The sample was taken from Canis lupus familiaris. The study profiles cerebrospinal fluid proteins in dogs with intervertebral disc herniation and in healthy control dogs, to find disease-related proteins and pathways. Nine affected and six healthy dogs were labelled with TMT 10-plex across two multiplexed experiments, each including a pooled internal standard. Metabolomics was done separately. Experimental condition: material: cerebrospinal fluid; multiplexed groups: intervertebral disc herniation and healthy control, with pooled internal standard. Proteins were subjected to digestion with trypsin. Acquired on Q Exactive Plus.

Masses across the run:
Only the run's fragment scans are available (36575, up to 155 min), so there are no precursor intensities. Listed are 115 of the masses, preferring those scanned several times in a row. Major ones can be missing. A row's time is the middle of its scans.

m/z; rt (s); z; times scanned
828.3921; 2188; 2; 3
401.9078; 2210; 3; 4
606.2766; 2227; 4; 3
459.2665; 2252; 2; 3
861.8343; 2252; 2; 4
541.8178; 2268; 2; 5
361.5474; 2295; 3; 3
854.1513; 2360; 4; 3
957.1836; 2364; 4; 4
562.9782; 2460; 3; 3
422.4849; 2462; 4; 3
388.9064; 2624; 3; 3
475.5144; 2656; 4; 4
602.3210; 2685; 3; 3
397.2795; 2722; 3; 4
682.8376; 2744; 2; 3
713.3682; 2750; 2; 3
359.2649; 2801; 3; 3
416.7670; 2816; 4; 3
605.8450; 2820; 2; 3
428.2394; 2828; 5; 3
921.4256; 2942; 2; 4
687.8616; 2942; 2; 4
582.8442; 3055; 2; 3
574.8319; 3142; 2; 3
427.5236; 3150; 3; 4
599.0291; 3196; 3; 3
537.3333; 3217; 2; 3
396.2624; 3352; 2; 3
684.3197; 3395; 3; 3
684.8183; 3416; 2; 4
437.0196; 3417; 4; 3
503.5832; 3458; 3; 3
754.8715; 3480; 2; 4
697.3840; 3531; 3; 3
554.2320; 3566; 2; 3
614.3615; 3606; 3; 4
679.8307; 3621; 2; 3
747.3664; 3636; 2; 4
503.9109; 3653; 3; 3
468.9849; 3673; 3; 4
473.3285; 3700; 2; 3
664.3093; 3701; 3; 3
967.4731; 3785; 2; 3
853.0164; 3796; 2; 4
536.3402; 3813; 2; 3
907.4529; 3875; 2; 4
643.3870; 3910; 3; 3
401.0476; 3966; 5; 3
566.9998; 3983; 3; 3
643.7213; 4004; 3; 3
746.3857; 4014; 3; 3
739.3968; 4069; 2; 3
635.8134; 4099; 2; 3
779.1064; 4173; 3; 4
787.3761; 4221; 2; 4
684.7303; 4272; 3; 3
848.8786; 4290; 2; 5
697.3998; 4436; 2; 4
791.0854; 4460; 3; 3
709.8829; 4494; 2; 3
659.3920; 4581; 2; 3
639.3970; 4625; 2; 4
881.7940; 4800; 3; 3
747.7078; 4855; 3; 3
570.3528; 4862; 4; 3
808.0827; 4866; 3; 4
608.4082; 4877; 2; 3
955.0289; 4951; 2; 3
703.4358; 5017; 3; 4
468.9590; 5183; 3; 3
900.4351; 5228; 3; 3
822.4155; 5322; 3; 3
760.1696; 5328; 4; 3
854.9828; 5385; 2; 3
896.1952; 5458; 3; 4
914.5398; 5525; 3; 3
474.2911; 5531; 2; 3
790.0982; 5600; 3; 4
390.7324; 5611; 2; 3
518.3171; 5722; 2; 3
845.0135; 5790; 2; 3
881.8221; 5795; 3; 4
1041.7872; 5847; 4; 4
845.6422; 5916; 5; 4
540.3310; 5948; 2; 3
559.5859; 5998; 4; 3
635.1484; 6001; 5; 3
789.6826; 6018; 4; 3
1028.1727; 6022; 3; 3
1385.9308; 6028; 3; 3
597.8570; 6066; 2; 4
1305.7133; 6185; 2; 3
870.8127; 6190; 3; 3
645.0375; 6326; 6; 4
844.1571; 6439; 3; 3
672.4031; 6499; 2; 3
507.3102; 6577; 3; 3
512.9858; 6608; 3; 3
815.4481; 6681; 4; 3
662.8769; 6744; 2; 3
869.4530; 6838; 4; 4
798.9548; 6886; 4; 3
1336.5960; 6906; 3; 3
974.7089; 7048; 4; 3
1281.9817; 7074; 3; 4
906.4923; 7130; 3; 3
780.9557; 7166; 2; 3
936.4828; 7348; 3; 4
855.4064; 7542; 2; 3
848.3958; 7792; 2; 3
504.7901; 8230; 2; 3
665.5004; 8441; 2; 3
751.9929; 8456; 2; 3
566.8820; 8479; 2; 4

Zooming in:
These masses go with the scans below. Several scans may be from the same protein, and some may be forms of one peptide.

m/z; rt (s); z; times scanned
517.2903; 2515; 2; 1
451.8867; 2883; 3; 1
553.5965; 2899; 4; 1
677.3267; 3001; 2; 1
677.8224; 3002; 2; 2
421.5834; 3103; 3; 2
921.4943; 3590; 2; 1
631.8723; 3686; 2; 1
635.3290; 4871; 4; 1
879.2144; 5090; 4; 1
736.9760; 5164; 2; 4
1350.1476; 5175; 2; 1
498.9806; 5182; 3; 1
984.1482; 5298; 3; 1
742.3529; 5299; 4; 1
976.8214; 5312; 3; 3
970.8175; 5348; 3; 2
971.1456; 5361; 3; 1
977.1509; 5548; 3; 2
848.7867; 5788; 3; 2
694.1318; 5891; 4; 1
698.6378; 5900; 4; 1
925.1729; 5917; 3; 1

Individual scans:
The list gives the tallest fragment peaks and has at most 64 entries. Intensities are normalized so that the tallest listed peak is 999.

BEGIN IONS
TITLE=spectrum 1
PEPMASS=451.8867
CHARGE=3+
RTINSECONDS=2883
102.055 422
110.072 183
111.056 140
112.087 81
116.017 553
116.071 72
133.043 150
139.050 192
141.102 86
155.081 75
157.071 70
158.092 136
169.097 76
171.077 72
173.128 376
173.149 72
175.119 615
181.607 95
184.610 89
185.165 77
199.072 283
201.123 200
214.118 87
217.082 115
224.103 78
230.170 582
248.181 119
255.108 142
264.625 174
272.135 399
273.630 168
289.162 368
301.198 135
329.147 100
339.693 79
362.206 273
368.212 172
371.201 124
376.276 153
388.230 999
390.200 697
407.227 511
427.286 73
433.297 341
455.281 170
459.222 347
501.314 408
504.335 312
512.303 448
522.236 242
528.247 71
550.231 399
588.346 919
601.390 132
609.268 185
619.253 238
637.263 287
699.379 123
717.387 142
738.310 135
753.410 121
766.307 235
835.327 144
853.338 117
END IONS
Possible peptides:
  [TMT6plex]-C[Carbamidomethyl]C[Carbamidomethyl]SESLVNR, probability 99%
Matched peaks:
175.119  y_1
289.162  y_2
388.230  y_3
501.314  y_4
588.346  y_5
717.387  y_6
390.200  b_1
550.231  b_2
637.263  b_3
766.307  b_4
853.338  b_5
158.092  y_1-NH3
272.135  y_2-NH3
371.201  y_3-NH3
699.379  y_6-H2O
619.253  b_3-H2O
835.327  b_5-H2O
362.206  a_1
522.236  a_2
609.268  a_3
738.310  a_4
173.128  internal SL-CO
199.072  internal SE-H2O
201.123  internal SL
214.118  internal VN
217.082  internal SE
102.055  immonium E
112.087  immonium R-NH3
133.043  immonium C(cam)
230.170  intact tag

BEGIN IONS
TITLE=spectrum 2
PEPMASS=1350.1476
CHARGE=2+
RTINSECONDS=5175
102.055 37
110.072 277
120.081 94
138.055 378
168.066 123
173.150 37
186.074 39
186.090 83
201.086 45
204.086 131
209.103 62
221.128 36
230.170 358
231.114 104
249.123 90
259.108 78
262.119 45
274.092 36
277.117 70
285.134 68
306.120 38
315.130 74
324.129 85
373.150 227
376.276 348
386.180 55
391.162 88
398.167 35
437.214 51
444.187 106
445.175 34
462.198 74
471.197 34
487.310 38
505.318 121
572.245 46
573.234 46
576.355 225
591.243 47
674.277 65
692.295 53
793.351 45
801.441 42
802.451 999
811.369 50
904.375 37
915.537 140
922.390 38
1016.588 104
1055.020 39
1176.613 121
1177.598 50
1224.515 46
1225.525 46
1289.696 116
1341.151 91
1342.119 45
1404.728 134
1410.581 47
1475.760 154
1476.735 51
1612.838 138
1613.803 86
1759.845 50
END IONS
Possible peptides:
  EFNAETFTFHADLC[Carbamidomethyl]TLPEAEK[TMT6plex], probability 99%
Matched peaks:
376.276  y_1
505.318  y_2
576.355  y_3
802.451  y_5
915.537  y_6
1016.588  y_7
1176.613  y_8
1289.696  y_9
1404.728  y_10
1475.760  y_11
1612.838  y_12
1055.020  y_16++
277.117  b_2
391.162  b_3
462.198  b_4
591.243  b_5
692.295  b_6
1224.515  b_10
1410.581  b_12
487.310  y_2-H2O
259.108  b_2-H2O
373.150  b_3-H2O
444.187  b_4-H2O
445.175  b_4-NH3
573.234  b_5-H2O
674.277  b_6-H2O
922.390  b_8-H2O
102.055  a_1
249.123  a_2
1341.151  parent-H2O++
201.086  internal AE
209.103  internal HA
262.119  internal FN
285.134  internal FH
315.130  internal NAE
324.129  internal HAD
386.180  internal TFH
437.214  internal HADL
471.197  internal FHAD
110.072  immonium H
120.081  immonium F
230.170  intact tag
1225.525  b_10 isotope

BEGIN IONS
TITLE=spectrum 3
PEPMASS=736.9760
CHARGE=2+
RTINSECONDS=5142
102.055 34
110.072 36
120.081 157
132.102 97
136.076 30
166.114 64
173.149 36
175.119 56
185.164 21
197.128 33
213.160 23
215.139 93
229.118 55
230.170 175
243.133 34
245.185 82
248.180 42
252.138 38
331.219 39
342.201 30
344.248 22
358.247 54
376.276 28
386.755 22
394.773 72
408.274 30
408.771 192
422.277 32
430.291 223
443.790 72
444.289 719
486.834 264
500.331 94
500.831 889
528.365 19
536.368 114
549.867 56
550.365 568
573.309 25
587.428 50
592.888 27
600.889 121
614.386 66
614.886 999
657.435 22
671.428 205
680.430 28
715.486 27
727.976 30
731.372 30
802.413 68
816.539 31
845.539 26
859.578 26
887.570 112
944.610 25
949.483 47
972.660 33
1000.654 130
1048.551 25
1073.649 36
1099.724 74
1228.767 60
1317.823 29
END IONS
Possible peptides:
  [TMT6plex]-K[TMT6plex]QTALVELL, probability 99%
Matched peaks:
132.102  y_1
245.185  y_2
587.428  b_1
715.486  b_2
816.539  b_3
887.570  b_4
444.289  b_4++
1000.654  b_5
500.831  b_5++
1099.724  b_6
550.365  b_6++
1228.767  b_7
614.886  b_7++
671.428  b_8++
859.578  a_4
972.660  a_5
727.976  parent-H2O++
185.164  internal LV-CO
213.160  internal LV
215.139  internal EL-CO
229.118  internal VE
243.133  internal EL
342.201  internal LVE
102.055  immonium E
230.170  intact tag

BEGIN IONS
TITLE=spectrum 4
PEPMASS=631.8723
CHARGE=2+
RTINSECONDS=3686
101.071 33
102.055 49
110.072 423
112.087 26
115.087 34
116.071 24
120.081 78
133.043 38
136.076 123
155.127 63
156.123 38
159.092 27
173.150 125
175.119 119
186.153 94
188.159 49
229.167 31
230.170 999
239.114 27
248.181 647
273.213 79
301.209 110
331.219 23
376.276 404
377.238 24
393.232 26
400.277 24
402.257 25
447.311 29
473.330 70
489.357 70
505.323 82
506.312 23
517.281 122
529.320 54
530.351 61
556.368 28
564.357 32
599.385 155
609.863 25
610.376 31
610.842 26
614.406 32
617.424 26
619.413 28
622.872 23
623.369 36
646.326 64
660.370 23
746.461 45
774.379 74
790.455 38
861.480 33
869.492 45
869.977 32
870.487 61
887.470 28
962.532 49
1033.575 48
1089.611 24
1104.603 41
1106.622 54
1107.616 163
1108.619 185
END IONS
Possible peptides:
  [TMT6plex]-ATDEQLK[TMT6plex], probability 99%
Matched peaks:
376.276  y_1
489.357  y_2
617.424  y_3
746.461  y_4
861.480  y_5
962.532  y_6
301.209  b_1
402.257  b_2
517.281  b_3
646.326  b_4
774.379  b_5
887.470  b_6
273.213  a_1
622.872  parent-H2O++
623.369  parent-NH3++
101.071  immonium Q
102.055  immonium E
230.170  intact tag

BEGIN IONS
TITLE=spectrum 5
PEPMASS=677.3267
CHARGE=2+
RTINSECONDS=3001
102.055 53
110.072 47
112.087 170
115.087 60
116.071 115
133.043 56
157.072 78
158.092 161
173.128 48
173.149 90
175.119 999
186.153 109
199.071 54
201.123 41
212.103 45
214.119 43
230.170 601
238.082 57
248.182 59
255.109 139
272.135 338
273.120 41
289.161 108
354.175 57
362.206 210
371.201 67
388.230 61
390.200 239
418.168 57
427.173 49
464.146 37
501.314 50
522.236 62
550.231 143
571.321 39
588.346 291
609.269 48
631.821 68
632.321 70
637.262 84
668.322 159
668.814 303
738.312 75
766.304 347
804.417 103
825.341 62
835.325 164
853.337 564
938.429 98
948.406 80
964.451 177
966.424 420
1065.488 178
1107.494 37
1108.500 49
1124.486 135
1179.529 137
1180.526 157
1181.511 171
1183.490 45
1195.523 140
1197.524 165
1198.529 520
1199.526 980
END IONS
The same neutral mass as scan 1, in a different charge state, but 2 min later. The peaks in common include that scan's b_3, b_4, b_5, y_1, y_2, y_3, y_4 and y_5.
Possible peptides:
  [TMT6plex]-C[Carbamidomethyl]C[Carbamidomethyl]SESLVNR, probability 99%
Matched peaks:
175.119  y_1
289.161  y_2
388.230  y_3
501.314  y_4
588.346  y_5
804.417  y_7
964.451  y_8
390.200  b_1
550.231  b_2
637.262  b_3
766.304  b_4
853.337  b_5
966.424  b_6
1065.488  b_7
1179.529  b_8
158.092  y_1-NH3
272.135  y_2-NH3
371.201  y_3-NH3
571.321  y_5-NH3
835.325  b_5-H2O
948.406  b_6-H2O
362.206  a_1
522.236  a_2
609.269  a_3
738.312  a_4
825.341  a_5
938.429  a_6
668.322  parent-H2O++
668.814  parent-NH3++
173.128  internal SL-CO
201.123  internal SL
214.119  internal VN
464.146  internal C[Carbamidomethyl]SES
102.055  immonium E
112.087  immonium R-NH3
133.043  immonium C(cam)
230.170  intact tag
1180.526  b_8 isotope

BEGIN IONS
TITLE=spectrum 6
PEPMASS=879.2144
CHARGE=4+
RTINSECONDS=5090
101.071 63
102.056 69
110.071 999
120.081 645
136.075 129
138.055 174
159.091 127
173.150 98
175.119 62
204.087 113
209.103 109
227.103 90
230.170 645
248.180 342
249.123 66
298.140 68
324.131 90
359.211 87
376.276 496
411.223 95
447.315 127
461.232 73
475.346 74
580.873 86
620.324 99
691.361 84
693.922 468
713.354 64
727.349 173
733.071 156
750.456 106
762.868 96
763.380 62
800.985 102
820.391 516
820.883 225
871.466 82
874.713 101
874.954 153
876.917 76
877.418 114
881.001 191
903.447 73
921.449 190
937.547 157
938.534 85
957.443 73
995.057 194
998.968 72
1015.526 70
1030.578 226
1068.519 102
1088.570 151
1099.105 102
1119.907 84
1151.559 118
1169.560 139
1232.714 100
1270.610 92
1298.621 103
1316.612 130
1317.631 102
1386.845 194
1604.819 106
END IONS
Possible peptides:
  [TMT6plex]-EFNAETFTFHADLC[Carbamidomethyl]TLPEAEK[TMT6plex]QVK[TMT6plex] picked at isotope +1, probability 99%
Matched peaks:
376.276  y_1
475.346  y_2
580.873  y_6++
1386.845  y_8
693.922  y_8++
750.456  y_9++
800.985  y_10++
881.001  y_11++
937.547  y_12++
995.057  y_13++
1030.578  y_14++
1099.105  y_15++
733.071  y_15+++
359.211  b_1
620.324  b_3
691.361  b_4
921.449  b_6
1068.519  b_7
1169.560  b_8
727.349  b_10++
762.868  b_11++
876.917  b_13++
903.447  b_6-H2O
1151.559  b_8-H2O
1298.621  b_9-H2O
874.713  parent-NH3++++
209.103  internal HA
227.103  internal PE
249.123  internal TF
298.140  internal PEA
324.131  internal HAD
411.223  internal LPEA
101.071  immonium Q
102.056  immonium E
110.071  immonium H
120.081  immonium F
230.170  intact tag
877.418  b_13++ isotope

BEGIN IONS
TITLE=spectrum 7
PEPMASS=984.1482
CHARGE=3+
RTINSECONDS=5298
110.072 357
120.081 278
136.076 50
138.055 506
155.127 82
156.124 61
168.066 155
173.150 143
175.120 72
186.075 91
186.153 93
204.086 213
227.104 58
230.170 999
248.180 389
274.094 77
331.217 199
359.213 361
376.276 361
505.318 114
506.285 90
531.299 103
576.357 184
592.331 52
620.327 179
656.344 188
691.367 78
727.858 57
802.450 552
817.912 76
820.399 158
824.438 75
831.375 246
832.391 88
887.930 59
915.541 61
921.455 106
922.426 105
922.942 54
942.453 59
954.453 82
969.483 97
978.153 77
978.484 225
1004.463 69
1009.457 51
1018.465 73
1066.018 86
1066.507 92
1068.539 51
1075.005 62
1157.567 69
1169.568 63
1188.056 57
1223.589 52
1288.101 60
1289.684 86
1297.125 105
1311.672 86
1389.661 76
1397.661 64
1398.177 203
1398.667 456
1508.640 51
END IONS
Relative to scan 2, the neutral mass is about 251.14 Da heavier. Shared peaks include that scan's y_1, y_2, y_3, y_5, y_6 and y_9.
Possible peptides:
  [TMT6plex]-EFNAETFTFHADLC[Carbamidomethyl]TLPEAEK[TMT6plex] with a sodium ion in place of a proton (+21.982 Da); the site is not settled, probability 90%
Matched peaks:
376.276  y_1
505.318  y_2
576.357  y_3
802.450  y_5
915.541  y_6
1289.684  y_9
817.912  y_12++
1066.018  y_16++
359.213  b_1
506.285  b_2
620.327  b_3
691.367  b_4
820.399  b_5
921.455  b_6
1068.539  b_7
1169.568  b_8
831.375  b_12++
887.930  b_13++
1018.465  b_15++
1075.005  b_16++
1188.056  b_18++
1288.101  b_20++
1157.567  y_18-NH3++
1009.457  b_15-H2O++
331.217  a_1
592.331  a_3
978.153  parent-H2O+++
978.484  parent-NH3+++
227.104  internal PE
110.072  immonium H
120.081  immonium F
230.170  intact tag

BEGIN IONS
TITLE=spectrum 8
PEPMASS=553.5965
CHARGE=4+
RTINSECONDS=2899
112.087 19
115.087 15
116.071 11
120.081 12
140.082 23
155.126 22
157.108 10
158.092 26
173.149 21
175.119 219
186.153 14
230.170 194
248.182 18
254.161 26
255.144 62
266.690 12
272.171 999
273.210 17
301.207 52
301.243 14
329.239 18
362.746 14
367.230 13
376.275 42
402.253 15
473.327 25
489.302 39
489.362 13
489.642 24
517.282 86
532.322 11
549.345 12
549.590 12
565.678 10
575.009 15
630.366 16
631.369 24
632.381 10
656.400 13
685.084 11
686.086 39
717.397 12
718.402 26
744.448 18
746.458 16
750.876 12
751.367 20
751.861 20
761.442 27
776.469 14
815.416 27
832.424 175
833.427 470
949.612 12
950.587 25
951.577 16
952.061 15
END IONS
Compared with scan 4, the neutral mass is about 948.63 Da heavier. Recurring here: that scan's y_1, y_2 and y_4.
Possible peptides:
  [TMT6plex]-HK[TMT6plex]PK[TMT6plex]ATDEQLK[TMT6plex], probability 90%
Matched peaks:
376.275  y_1
489.362  y_2
746.458  y_4
517.282  y_7++
744.448  y_9++
367.230  b_1
362.746  b_2++
489.302  b_7+++
532.322  b_8+++
575.009  b_9+++
549.345  parent-NH3++++
230.170  intact tag

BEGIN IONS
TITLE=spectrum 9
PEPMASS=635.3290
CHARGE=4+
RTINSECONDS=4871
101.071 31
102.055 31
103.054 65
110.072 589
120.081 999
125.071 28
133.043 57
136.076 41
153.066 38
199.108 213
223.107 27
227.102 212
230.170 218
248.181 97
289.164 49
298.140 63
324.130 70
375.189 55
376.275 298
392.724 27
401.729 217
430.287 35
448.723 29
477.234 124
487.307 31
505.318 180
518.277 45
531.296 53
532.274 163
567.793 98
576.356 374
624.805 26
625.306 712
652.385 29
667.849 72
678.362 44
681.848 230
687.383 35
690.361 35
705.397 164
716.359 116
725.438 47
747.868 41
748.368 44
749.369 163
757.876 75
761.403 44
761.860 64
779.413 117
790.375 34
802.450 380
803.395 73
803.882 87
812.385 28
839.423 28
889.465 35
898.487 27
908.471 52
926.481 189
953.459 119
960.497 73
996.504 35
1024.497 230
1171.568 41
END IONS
Relative to scan 2, this peptide measures about 160.99 Da lighter. Shared peaks include that scan's y_1, y_2, y_3 and y_5. Shifted by that mass: scan 2's b_6 to 531.296 (b_3 here).
Possible peptides:
  [TMT6plex]-AETFTFHADLC[Carbamidomethyl]TLPEAEK[TMT6plex], probability 99%
Matched peaks:
376.275  y_1
505.318  y_2
576.356  y_3
705.397  y_4
802.450  y_5
401.729  y_5++
531.296  b_3
678.362  b_4
779.413  b_5
926.481  b_6
532.274  b_7++
567.793  b_8++
625.306  b_9++
681.848  b_10++
761.860  b_11++
812.385  b_12++
487.307  y_2-H2O
687.383  y_4-H2O
392.724  y_5-H2O++
761.403  b_5-H2O
908.471  b_6-H2O
898.487  a_6
199.108  internal PE-CO
227.102  internal PE
298.140  internal PEA
324.130  internal HAD
102.055  immonium E
110.072  immonium H
120.081  immonium F
133.043  immonium C(cam)
230.170  intact tag

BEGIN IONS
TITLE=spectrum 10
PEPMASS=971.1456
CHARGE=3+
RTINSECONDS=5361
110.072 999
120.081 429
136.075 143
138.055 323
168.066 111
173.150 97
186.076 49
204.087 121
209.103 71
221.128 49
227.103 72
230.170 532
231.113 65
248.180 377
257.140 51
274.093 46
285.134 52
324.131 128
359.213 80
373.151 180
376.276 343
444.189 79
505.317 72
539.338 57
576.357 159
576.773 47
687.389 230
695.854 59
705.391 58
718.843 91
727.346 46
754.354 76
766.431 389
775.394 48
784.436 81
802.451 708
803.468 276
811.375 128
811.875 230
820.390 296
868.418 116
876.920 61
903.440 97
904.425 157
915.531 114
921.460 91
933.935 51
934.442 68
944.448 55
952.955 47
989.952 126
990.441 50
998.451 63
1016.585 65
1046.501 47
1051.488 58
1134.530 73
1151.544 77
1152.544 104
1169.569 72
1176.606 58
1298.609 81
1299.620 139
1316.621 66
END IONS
Possible peptides: no confident match

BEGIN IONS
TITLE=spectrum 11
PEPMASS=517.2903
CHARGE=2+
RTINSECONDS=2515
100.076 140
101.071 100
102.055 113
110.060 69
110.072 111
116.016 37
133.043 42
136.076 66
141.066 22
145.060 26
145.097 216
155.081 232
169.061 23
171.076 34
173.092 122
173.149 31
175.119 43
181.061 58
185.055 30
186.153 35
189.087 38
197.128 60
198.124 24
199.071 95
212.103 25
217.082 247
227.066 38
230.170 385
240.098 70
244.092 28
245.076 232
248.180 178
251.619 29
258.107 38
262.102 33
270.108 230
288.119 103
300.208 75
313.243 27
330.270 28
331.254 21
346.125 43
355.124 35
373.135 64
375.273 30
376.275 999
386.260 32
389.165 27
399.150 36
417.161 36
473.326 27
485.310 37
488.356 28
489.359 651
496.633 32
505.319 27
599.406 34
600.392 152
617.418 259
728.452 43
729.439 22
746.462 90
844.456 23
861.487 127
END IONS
Relative to scan 4, the neutral mass is about 229.16 Da lighter. Shared peaks include that scan's y_1, y_2, y_3, y_4 and y_5. Moved by the same mass: that scan's b_2 to 173.092, b_3 to 288.119, b_4 to 417.161.
Possible peptides:
  ATDEQLK[TMT6plex], probability 98%
Matched peaks:
376.275  y_1
489.359  y_2
617.418  y_3
746.462  y_4
861.487  y_5
173.092  b_2
288.119  b_3
417.161  b_4
599.406  y_3-H2O
600.392  y_3-NH3
728.452  y_4-H2O
729.439  y_4-NH3
844.456  y_5-NH3
155.081  b_2-H2O
270.108  b_3-H2O
399.150  b_4-H2O
145.097  a_2
389.165  a_4
189.087  internal TD-CO
199.071  internal TD-H2O
217.082  internal TD
227.066  internal DE-H2O
240.098  internal EQ-H2O
245.076  internal DE
258.107  internal EQ
346.125  internal TDE
355.124  internal DEQ-H2O
373.135  internal DEQ
101.071  immonium Q
102.055  immonium E
230.170  intact tag

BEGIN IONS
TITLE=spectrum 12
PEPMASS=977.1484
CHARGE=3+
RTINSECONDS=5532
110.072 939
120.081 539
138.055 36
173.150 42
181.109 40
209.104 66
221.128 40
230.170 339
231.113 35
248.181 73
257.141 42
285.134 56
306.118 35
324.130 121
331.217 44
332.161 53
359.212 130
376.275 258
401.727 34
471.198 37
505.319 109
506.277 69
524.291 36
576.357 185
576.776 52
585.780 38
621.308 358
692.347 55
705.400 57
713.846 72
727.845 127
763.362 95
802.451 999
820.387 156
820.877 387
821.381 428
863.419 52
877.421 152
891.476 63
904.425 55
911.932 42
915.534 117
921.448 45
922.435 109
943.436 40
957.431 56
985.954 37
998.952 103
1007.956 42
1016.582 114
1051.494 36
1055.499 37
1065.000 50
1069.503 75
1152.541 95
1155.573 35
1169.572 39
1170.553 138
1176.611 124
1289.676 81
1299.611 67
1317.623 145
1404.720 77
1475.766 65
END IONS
Relative to scan 2, this peptide measures about 230.14 Da heavier. Recurring here: that scan's y_2, y_3, y_5, y_6, y_7, y_8, y_10 and y_11. Shifted by that mass: scan 2's b_3 to 621.308, b_4 to 692.347, b_5 to 821.381, b_6 to 922.435.
Possible peptides:
  [TMT6plex]-EFN[Deamidated]AETFTFHADLC[Carbamidomethyl]TLPEAEK[TMT6plex], probability 99%
Matched peaks:
376.275  y_1
505.319  y_2
576.357  y_3
705.400  y_4
802.451  y_5
401.727  y_5++
915.534  y_6
1016.582  y_7
1176.611  y_8
1404.720  y_10
1475.766  y_11
359.212  b_1
506.277  b_2
621.308  b_3
692.347  b_4
821.381  b_5
922.435  b_6
1069.503  b_7
1170.553  b_8
1317.623  b_9
727.845  b_10++
763.362  b_11++
820.877  b_12++
877.421  b_13++
957.431  b_14++
1007.956  b_15++
904.425  b_6-H2O
1051.494  b_7-H2O
1152.541  b_8-H2O
1299.611  b_9-H2O
998.952  b_15-H2O++
1055.499  b_16-H2O++
331.217  a_1
181.109  internal HA-CO
209.104  internal HA
257.141  internal FH-CO
285.134  internal FH
324.130  internal HAD
471.198  internal FHAD
110.072  immonium H
120.081  immonium F
230.170  intact tag

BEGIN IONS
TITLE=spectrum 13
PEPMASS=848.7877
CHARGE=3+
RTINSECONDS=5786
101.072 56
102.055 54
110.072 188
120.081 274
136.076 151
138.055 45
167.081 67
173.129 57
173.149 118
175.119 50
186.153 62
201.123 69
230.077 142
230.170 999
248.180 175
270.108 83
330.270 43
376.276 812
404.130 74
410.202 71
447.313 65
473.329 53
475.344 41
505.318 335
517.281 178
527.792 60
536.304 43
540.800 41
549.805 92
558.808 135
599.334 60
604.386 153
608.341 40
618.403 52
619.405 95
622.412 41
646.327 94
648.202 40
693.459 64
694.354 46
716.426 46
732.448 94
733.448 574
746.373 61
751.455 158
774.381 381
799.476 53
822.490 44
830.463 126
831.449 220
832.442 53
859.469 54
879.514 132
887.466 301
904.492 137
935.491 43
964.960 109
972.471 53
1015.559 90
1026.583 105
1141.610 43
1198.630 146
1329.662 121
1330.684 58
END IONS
Possible peptides:
  ATDEQLK[TMT6plex]TVMGDFGAFVEK[TMT6plex], probability 99%
Matched peaks:
376.276  y_1
505.318  y_2
604.386  y_3
751.455  y_4
822.490  y_5
879.514  y_6
1026.583  y_7
1141.610  y_8
1198.630  y_9
1329.662  y_10
1015.559  b_7
558.808  b_8++
608.341  b_9++
733.448  y_4-H2O
270.108  b_3-H2O
549.805  b_8-H2O++
599.334  b_9-H2O++
101.072  immonium Q
102.055  immonium E
120.081  immonium F
230.170  intact tag

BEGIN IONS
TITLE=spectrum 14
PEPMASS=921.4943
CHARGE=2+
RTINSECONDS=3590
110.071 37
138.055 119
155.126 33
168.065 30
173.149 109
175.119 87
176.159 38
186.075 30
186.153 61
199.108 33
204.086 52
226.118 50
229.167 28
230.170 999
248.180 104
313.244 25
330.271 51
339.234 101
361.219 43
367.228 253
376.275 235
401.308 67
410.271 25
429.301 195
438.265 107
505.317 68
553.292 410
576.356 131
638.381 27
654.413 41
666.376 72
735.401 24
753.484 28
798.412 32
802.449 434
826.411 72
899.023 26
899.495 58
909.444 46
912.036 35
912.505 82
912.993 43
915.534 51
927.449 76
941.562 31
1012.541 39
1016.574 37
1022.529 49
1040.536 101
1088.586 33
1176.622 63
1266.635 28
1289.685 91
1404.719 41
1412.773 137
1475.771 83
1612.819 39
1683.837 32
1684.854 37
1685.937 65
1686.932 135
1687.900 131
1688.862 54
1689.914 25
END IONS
Against scan 9, the neutral mass is about 696.31 Da lighter. Recurring here: scan 9's y_1, y_2, y_3 and y_5.
Possible peptides:
  [TMT6plex]-HADLC[Carbamidomethyl]TLPEAEK[TMT6plex], probability 99%
Matched peaks:
376.275  y_1
505.317  y_2
576.356  y_3
802.449  y_5
915.534  y_6
1016.574  y_7
1176.622  y_8
1289.685  y_9
1404.719  y_10
1475.771  y_11
367.228  b_1
438.265  b_2
553.292  b_3
666.376  b_4
826.411  b_5
927.449  b_6
1040.536  b_7
1266.635  b_9
909.444  b_6-H2O
1022.529  b_7-H2O
339.234  a_1
410.271  a_2
638.381  a_4
798.412  a_5
1012.541  a_7
110.071  immonium H
230.170  intact tag

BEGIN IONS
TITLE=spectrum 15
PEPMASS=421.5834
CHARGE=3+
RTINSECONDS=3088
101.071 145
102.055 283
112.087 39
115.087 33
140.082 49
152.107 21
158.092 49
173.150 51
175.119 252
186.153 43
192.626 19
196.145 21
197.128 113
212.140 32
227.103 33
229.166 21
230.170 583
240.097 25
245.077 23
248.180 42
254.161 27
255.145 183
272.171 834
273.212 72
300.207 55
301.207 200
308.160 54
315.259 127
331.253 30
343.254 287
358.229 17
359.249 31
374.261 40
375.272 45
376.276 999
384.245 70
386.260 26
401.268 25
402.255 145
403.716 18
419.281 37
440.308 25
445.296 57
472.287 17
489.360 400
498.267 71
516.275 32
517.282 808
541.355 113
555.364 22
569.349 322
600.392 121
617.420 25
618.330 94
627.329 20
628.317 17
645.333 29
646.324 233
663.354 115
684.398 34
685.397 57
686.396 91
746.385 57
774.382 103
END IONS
The same neutral mass as scan 4, at another charge, but 10 min earlier. Shared peaks include scan 4's b_1, b_2, b_3, b_4, b_5, y_1, y_2 and y_3.
Possible peptides:
  [TMT6plex]-ATDEQLK[TMT6plex], probability 99%
Matched peaks:
376.276  y_1
489.360  y_2
617.420  y_3
301.207  b_1
402.255  b_2
517.282  b_3
646.324  b_4
774.382  b_5
359.249  y_1-NH3
600.392  y_3-NH3
384.245  b_2-H2O
628.317  b_4-H2O
273.212  a_1
374.261  a_2
618.330  a_4
746.385  a_5
245.077  internal DE
101.071  immonium Q
102.055  immonium E
230.170  intact tag

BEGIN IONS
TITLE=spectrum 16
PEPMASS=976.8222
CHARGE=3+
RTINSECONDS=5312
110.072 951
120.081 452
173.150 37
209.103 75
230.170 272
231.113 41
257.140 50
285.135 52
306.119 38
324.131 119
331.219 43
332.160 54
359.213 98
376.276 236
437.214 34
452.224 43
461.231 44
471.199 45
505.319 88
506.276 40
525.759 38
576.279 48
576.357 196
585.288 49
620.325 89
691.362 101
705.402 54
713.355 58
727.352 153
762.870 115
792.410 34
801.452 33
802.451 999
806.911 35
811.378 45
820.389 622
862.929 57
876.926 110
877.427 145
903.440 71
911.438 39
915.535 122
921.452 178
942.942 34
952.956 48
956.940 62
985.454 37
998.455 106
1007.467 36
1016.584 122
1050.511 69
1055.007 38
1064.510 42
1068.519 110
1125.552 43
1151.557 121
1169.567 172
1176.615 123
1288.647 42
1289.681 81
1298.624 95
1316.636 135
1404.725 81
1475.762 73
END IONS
Relative to scan 2, this peptide measures about 229.16 Da heavier. Recurring here: that scan's y_2, y_3, y_5, y_6, y_7, y_8, y_10 and y_11. Shifted by that mass: scan 2's b_2 to 506.276, b_3 to 620.325, b_4 to 691.362, b_6 to 921.452.
Possible peptides:
  [TMT6plex]-EFNAETFTFHADLC[Carbamidomethyl]TLPEAEK[TMT6plex], probability 99%
Matched peaks:
376.276  y_1
505.319  y_2
576.357  y_3
705.402  y_4
802.451  y_5
915.535  y_6
1016.584  y_7
1176.615  y_8
1404.725  y_10
1475.762  y_11
806.911  y_12++
359.213  b_1
506.276  b_2
620.325  b_3
691.362  b_4
921.452  b_6
1068.519  b_7
1169.567  b_8
1316.636  b_9
727.352  b_10++
762.870  b_11++
876.926  b_13++
956.940  b_14++
1007.467  b_15++
903.440  b_6-H2O
1050.511  b_7-H2O
1151.557  b_8-H2O
1298.624  b_9-H2O
811.378  b_12-H2O++
998.455  b_15-H2O++
1055.007  b_16-H2O++
331.219  a_1
1288.647  a_9
209.103  internal HA
257.140  internal FH-CO
285.135  internal FH
324.131  internal HAD
437.214  internal HADL
471.199  internal FHAD
110.072  immonium H
120.081  immonium F
230.170  intact tag
877.427  b_13++ isotope

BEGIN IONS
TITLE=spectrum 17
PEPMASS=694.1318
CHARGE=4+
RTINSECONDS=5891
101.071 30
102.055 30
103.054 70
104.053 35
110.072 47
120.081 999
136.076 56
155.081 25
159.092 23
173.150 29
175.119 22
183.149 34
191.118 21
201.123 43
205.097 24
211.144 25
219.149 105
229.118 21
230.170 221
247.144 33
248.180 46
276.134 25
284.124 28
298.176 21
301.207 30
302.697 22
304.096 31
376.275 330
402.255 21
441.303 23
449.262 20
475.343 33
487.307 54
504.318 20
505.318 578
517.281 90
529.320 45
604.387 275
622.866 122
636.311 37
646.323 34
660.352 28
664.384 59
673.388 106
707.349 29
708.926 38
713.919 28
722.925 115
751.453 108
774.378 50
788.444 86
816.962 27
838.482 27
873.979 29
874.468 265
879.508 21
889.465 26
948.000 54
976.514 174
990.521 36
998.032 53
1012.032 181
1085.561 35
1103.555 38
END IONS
Against scan 13, the neutral mass is about 229.16 Da heavier. Shared peaks include that scan's y_1, y_2, y_3, y_4 and y_6. Shifted by that mass, divided by the ion's charge: that scan's b_8++ to 673.388, b_9++ to 722.925.
Possible peptides:
  [TMT6plex]-ATDEQLK[TMT6plex]TVMGDFGAFVEK[TMT6plex], probability 99%
Matched peaks:
376.275  y_1
505.318  y_2
604.387  y_3
302.697  y_3++
751.453  y_4
879.508  y_6
301.207  b_1
402.255  b_2
517.281  b_3
646.323  b_4
774.378  b_5
622.866  b_7++
673.388  b_8++
722.925  b_9++
788.444  b_10++
874.468  b_12++
948.000  b_13++
976.514  b_14++
1012.032  b_15++
1085.561  b_16++
487.307  y_2-H2O
664.384  b_8-H2O++
713.919  b_9-H2O++
201.123  internal TV
205.097  internal FG
219.149  internal FV-CO
229.118  internal VE
247.144  internal FV
276.134  internal FGA
304.096  internal MGD
101.071  immonium Q
102.055  immonium E
104.053  immonium M
120.081  immonium F
230.170  intact tag

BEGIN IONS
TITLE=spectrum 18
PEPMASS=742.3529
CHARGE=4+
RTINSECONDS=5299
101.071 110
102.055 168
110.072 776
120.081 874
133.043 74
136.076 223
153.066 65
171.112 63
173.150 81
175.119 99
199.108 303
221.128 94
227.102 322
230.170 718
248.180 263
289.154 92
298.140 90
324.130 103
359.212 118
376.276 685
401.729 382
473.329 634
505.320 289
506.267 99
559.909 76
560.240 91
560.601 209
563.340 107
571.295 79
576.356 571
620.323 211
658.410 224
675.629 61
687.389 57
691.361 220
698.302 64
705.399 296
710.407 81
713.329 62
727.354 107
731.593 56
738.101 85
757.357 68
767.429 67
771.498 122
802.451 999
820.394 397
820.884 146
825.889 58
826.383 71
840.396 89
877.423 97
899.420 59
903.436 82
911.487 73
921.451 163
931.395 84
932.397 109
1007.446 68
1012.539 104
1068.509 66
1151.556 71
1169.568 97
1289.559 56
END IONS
Possible peptides: unknown

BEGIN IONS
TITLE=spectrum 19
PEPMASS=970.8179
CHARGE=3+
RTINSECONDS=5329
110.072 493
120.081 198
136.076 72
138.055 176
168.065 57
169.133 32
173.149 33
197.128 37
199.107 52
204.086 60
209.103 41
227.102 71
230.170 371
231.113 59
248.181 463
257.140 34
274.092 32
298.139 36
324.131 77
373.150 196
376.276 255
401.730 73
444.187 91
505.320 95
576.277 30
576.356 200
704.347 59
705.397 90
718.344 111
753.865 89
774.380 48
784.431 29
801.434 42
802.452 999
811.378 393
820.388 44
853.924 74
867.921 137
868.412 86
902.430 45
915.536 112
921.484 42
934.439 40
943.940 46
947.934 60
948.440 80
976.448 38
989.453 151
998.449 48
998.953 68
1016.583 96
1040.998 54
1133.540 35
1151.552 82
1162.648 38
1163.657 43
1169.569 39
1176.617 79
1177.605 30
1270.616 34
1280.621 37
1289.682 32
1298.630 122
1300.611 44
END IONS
Possible peptides:
  [TMT6plex]-EFNAETFT[Dehydrated]FHADLC[Carbamidomethyl]TLPEAEK[TMT6plex], probability 40%
  [TMT6plex]-EFNAET[Dehydrated]FTFHADLC[Carbamidomethyl]TLPEAEK[TMT6plex], probability 30%
  [TMT6plex]-E[Dehydrated]FNAETFTFHADLC[Carbamidomethyl]TLPEAEK[TMT6plex], probability 5%
  [TMT6plex]-EFNAE[Dehydrated]TFTFHADLC[Carbamidomethyl]TLPEAEK[TMT6plex], probability 5%
  something unlisted, probability 20%
Matched peaks (top candidate):
376.276  y_1
505.320  y_2
576.356  y_3
705.397  y_4
802.452  y_5
401.730  y_5++
915.536  y_6
1016.583  y_7
1176.617  y_8
1289.682  y_9
1151.552  b_8
1298.630  b_9
718.344  b_10++
753.865  b_11++
811.378  b_12++
867.921  b_13++
947.934  b_14++
998.449  b_15++
784.431  y_5-H2O
1133.540  b_8-H2O
1280.621  b_9-H2O
989.453  b_15-H2O++
199.107  internal PE-CO
209.103  internal HA
227.102  internal PE
231.113  internal FT[Dehydrated]
298.139  internal PEA
324.131  internal HAD
110.072  immonium H
120.081  immonium F
230.170  intact tag
948.440  b_14++ isotope
998.953  b_15++ isotope

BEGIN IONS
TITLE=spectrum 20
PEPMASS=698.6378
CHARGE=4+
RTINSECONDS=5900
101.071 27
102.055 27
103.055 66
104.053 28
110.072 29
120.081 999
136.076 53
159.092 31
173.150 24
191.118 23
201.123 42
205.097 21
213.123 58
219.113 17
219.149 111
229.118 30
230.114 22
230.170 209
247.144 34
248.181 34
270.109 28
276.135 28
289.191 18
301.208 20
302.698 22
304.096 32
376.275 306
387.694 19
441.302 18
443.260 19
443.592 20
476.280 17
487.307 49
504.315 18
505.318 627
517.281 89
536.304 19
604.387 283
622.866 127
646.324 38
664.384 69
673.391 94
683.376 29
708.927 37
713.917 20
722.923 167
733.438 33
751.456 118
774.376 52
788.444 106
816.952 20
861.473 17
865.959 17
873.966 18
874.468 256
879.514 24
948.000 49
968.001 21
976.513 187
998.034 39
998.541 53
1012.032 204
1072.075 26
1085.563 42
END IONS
Possible peptides:
  [TMT6plex]-ATDEQLK[TMT6plex]TVM[Oxidation]GDFGAFVEK[TMT6plex] picked at isotope +2, probability 90%
Matched peaks:
376.275  y_1
505.318  y_2
604.387  y_3
302.698  y_3++
751.456  y_4
879.514  y_6
301.208  b_1
517.281  b_3
646.324  b_4
774.376  b_5
622.866  b_7++
673.391  b_8++
722.923  b_9++
487.307  y_2-H2O
733.438  y_4-H2O
664.384  b_8-H2O++
713.917  b_9-H2O++
191.118  internal AF-CO
201.123  internal TV
205.097  internal FG
219.113  internal AF
219.149  internal FV-CO
229.118  internal VE
247.144  internal FV
276.135  internal FGA
101.071  immonium Q
102.055  immonium E
104.053  immonium M
120.081  immonium F
230.170  intact tag

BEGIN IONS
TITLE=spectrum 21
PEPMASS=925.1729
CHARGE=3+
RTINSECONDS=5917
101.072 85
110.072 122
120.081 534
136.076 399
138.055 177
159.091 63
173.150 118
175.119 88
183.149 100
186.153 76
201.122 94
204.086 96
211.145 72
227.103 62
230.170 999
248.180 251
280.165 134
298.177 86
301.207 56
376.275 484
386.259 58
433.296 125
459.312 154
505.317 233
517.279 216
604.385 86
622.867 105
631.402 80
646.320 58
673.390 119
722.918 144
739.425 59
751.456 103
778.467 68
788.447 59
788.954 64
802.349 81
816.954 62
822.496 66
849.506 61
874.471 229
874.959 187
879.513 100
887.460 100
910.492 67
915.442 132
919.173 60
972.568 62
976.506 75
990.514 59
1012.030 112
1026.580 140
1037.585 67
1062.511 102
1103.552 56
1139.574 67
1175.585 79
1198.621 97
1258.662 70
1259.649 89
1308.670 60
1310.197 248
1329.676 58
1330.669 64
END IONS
The same neutral mass as scan 17, at another charge and at about the same time. Shared peaks include that scan's b_12++, b_14++, b_15++, y_1, y_2, y_3, y_4 and y_6.
Possible peptides:
  [TMT6plex]-ATDEQLK[TMT6plex]TVMGDFGAFVEK[TMT6plex], probability 99%
Matched peaks:
376.275  y_1
505.317  y_2
604.385  y_3
751.456  y_4
822.496  y_5
879.513  y_6
1026.580  y_7
1198.621  y_9
1329.676  y_10
301.207  b_1
517.279  b_3
646.320  b_4
887.460  b_6
622.867  b_7++
673.390  b_8++
722.918  b_9++
788.447  b_10++
816.954  b_11++
874.471  b_12++
976.506  b_14++
1012.030  b_15++
919.173  parent-H2O+++
101.072  immonium Q
120.081  immonium F
230.170  intact tag
788.954  b_10++ isotope
1330.669  y_10 isotope

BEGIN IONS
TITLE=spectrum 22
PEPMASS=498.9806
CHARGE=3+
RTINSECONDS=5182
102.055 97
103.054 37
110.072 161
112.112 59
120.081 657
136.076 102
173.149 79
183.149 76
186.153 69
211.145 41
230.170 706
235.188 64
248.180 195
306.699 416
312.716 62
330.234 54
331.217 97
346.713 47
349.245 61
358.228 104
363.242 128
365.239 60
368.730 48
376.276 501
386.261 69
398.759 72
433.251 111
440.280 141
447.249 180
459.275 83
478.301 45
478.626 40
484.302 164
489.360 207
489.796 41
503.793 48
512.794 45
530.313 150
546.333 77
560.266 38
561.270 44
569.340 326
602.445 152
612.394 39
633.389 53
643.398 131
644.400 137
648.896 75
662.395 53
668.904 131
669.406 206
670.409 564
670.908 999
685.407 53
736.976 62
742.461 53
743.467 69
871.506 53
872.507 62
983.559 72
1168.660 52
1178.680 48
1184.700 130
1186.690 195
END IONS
Possible peptides:
  [TMT6plex]-QTALVELLK[TMT6plex] and a sodium ion in place of a proton (+21.982 Da), position not fixed by the fragments, probability 90%
Matched peaks:
376.276  y_1
489.360  y_2
602.445  y_3
358.228  b_1
459.275  b_2
530.313  b_3
643.398  b_4
742.461  b_5
330.234  a_1
230.170  intact tag

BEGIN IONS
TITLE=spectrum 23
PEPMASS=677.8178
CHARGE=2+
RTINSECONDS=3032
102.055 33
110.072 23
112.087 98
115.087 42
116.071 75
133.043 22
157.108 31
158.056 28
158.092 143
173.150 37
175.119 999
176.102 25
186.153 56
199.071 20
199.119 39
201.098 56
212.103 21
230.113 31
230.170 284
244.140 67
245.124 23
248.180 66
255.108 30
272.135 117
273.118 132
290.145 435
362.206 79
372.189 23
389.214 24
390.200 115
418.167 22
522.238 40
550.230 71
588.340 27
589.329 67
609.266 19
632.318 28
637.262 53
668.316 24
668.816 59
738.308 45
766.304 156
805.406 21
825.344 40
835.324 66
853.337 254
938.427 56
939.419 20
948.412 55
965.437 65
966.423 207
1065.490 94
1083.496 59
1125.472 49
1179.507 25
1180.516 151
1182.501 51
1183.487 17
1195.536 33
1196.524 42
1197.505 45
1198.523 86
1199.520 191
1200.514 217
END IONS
Against scan 5, this peptide measures about 0.98 Da heavier. Shared peaks include scan 5's b_1, b_2, b_3, b_4, b_5, b_6, b_7 and y_1. Moved by the same mass: that scan's b_8 to 1180.516, y_2 to 290.145, y_3 to 389.214, y_5 to 589.329, y_7 to 805.406.
Possible peptides:
  [TMT6plex]-C[Carbamidomethyl]C[Carbamidomethyl]SESLVN[Deamidated]R, probability 99%
Matched peaks:
175.119  y_1
290.145  y_2
389.214  y_3
589.329  y_5
805.406  y_7
965.437  y_8
390.200  b_1
550.230  b_2
637.262  b_3
766.304  b_4
853.337  b_5
966.423  b_6
1065.490  b_7
1180.516  b_8
157.108  y_1-H2O
158.092  y_1-NH3
272.135  y_2-H2O
273.118  y_2-NH3
372.189  y_3-NH3
835.324  b_5-H2O
948.412  b_6-H2O
362.206  a_1
522.238  a_2
609.266  a_3
738.308  a_4
825.344  a_5
938.427  a_6
668.816  parent-H2O++
102.055  immonium E
112.087  immonium R-NH3
133.043  immonium C(cam)
230.170  intact tag

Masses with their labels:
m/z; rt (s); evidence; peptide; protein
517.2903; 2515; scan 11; ATDEQLK[TMT6plex]; ALB
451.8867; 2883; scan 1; [TMT6plex]-C[Carbamidomethyl]C[Carbamidomethyl]SESLVNR; ALB
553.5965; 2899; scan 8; [TMT6plex]-HK[TMT6plex]PK[TMT6plex]ATDEQLK[TMT6plex]; ALB
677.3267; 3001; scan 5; [TMT6plex]-C[Carbamidomethyl]C[Carbamidomethyl]SESLVNR; ALB
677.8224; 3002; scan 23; [TMT6plex]-C[Carbamidomethyl]C[Carbamidomethyl]SESLVN[Deamidated]R; ALB
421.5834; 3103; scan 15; [TMT6plex]-ATDEQLK[TMT6plex]; ALB
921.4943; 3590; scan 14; [TMT6plex]-HADLC[Carbamidomethyl]TLPEAEK[TMT6plex]; ALB
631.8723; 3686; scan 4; [TMT6plex]-ATDEQLK[TMT6plex]; ALB
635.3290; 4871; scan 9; [TMT6plex]-AETFTFHADLC[Carbamidomethyl]TLPEAEK[TMT6plex]; ALB
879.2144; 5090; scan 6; [TMT6plex]-EFNAETFTFHADLC[Carbamidomethyl]TLPEAEK[TMT6plex]QVK[TMT6plex] picked at isotope +1; ALB
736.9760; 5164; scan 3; [TMT6plex]-K[TMT6plex]QTALVELL; ALB
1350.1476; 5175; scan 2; EFNAETFTFHADLC[Carbamidomethyl]TLPEAEK[TMT6plex]; ALB
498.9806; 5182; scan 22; [TMT6plex]-QTALVELLK[TMT6plex] with a sodium ion in place of a proton (+21.982 Da) (unlocalised); ALB
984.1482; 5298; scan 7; [TMT6plex]-EFNAETFTFHADLC[Carbamidomethyl]TLPEAEK[TMT6plex] with a sodium ion in place of a proton (+21.982 Da); the site is not settled; ALB
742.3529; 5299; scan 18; unlabelled; -
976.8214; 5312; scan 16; [TMT6plex]-EFNAETFTFHADLC[Carbamidomethyl]TLPEAEK[TMT6plex]; ALB
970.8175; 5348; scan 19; [TMT6plex]-EFNAETFT[Dehydrated]FHADLC[Carbamidomethyl]TLPEAEK[TMT6plex] (site uncertain); ALB
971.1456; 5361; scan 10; unlabelled; -
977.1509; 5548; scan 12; [TMT6plex]-EFN[Deamidated]AETFTFHADLC[Carbamidomethyl]TLPEAEK[TMT6plex]; ALB
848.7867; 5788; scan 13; ATDEQLK[TMT6plex]TVMGDFGAFVEK[TMT6plex]; ALB
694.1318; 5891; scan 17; [TMT6plex]-ATDEQLK[TMT6plex]TVMGDFGAFVEK[TMT6plex]; ALB
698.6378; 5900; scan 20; [TMT6plex]-ATDEQLK[TMT6plex]TVM[Oxidation]GDFGAFVEK[TMT6plex] picked at isotope +2; ALB
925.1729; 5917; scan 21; [TMT6plex]-ATDEQLK[TMT6plex]TVMGDFGAFVEK[TMT6plex]; ALB

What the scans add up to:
- Scans 1, 2, 3, 4, 5, 6, 7, 8, 9, 11, 12, 13, 14, 15, 16, 17, 19, 20, 21, 22 and 23: 10 peptides of Albumin (ALB, P49822). These scans cover residues 500-508 and 525-581 of its 608 residues.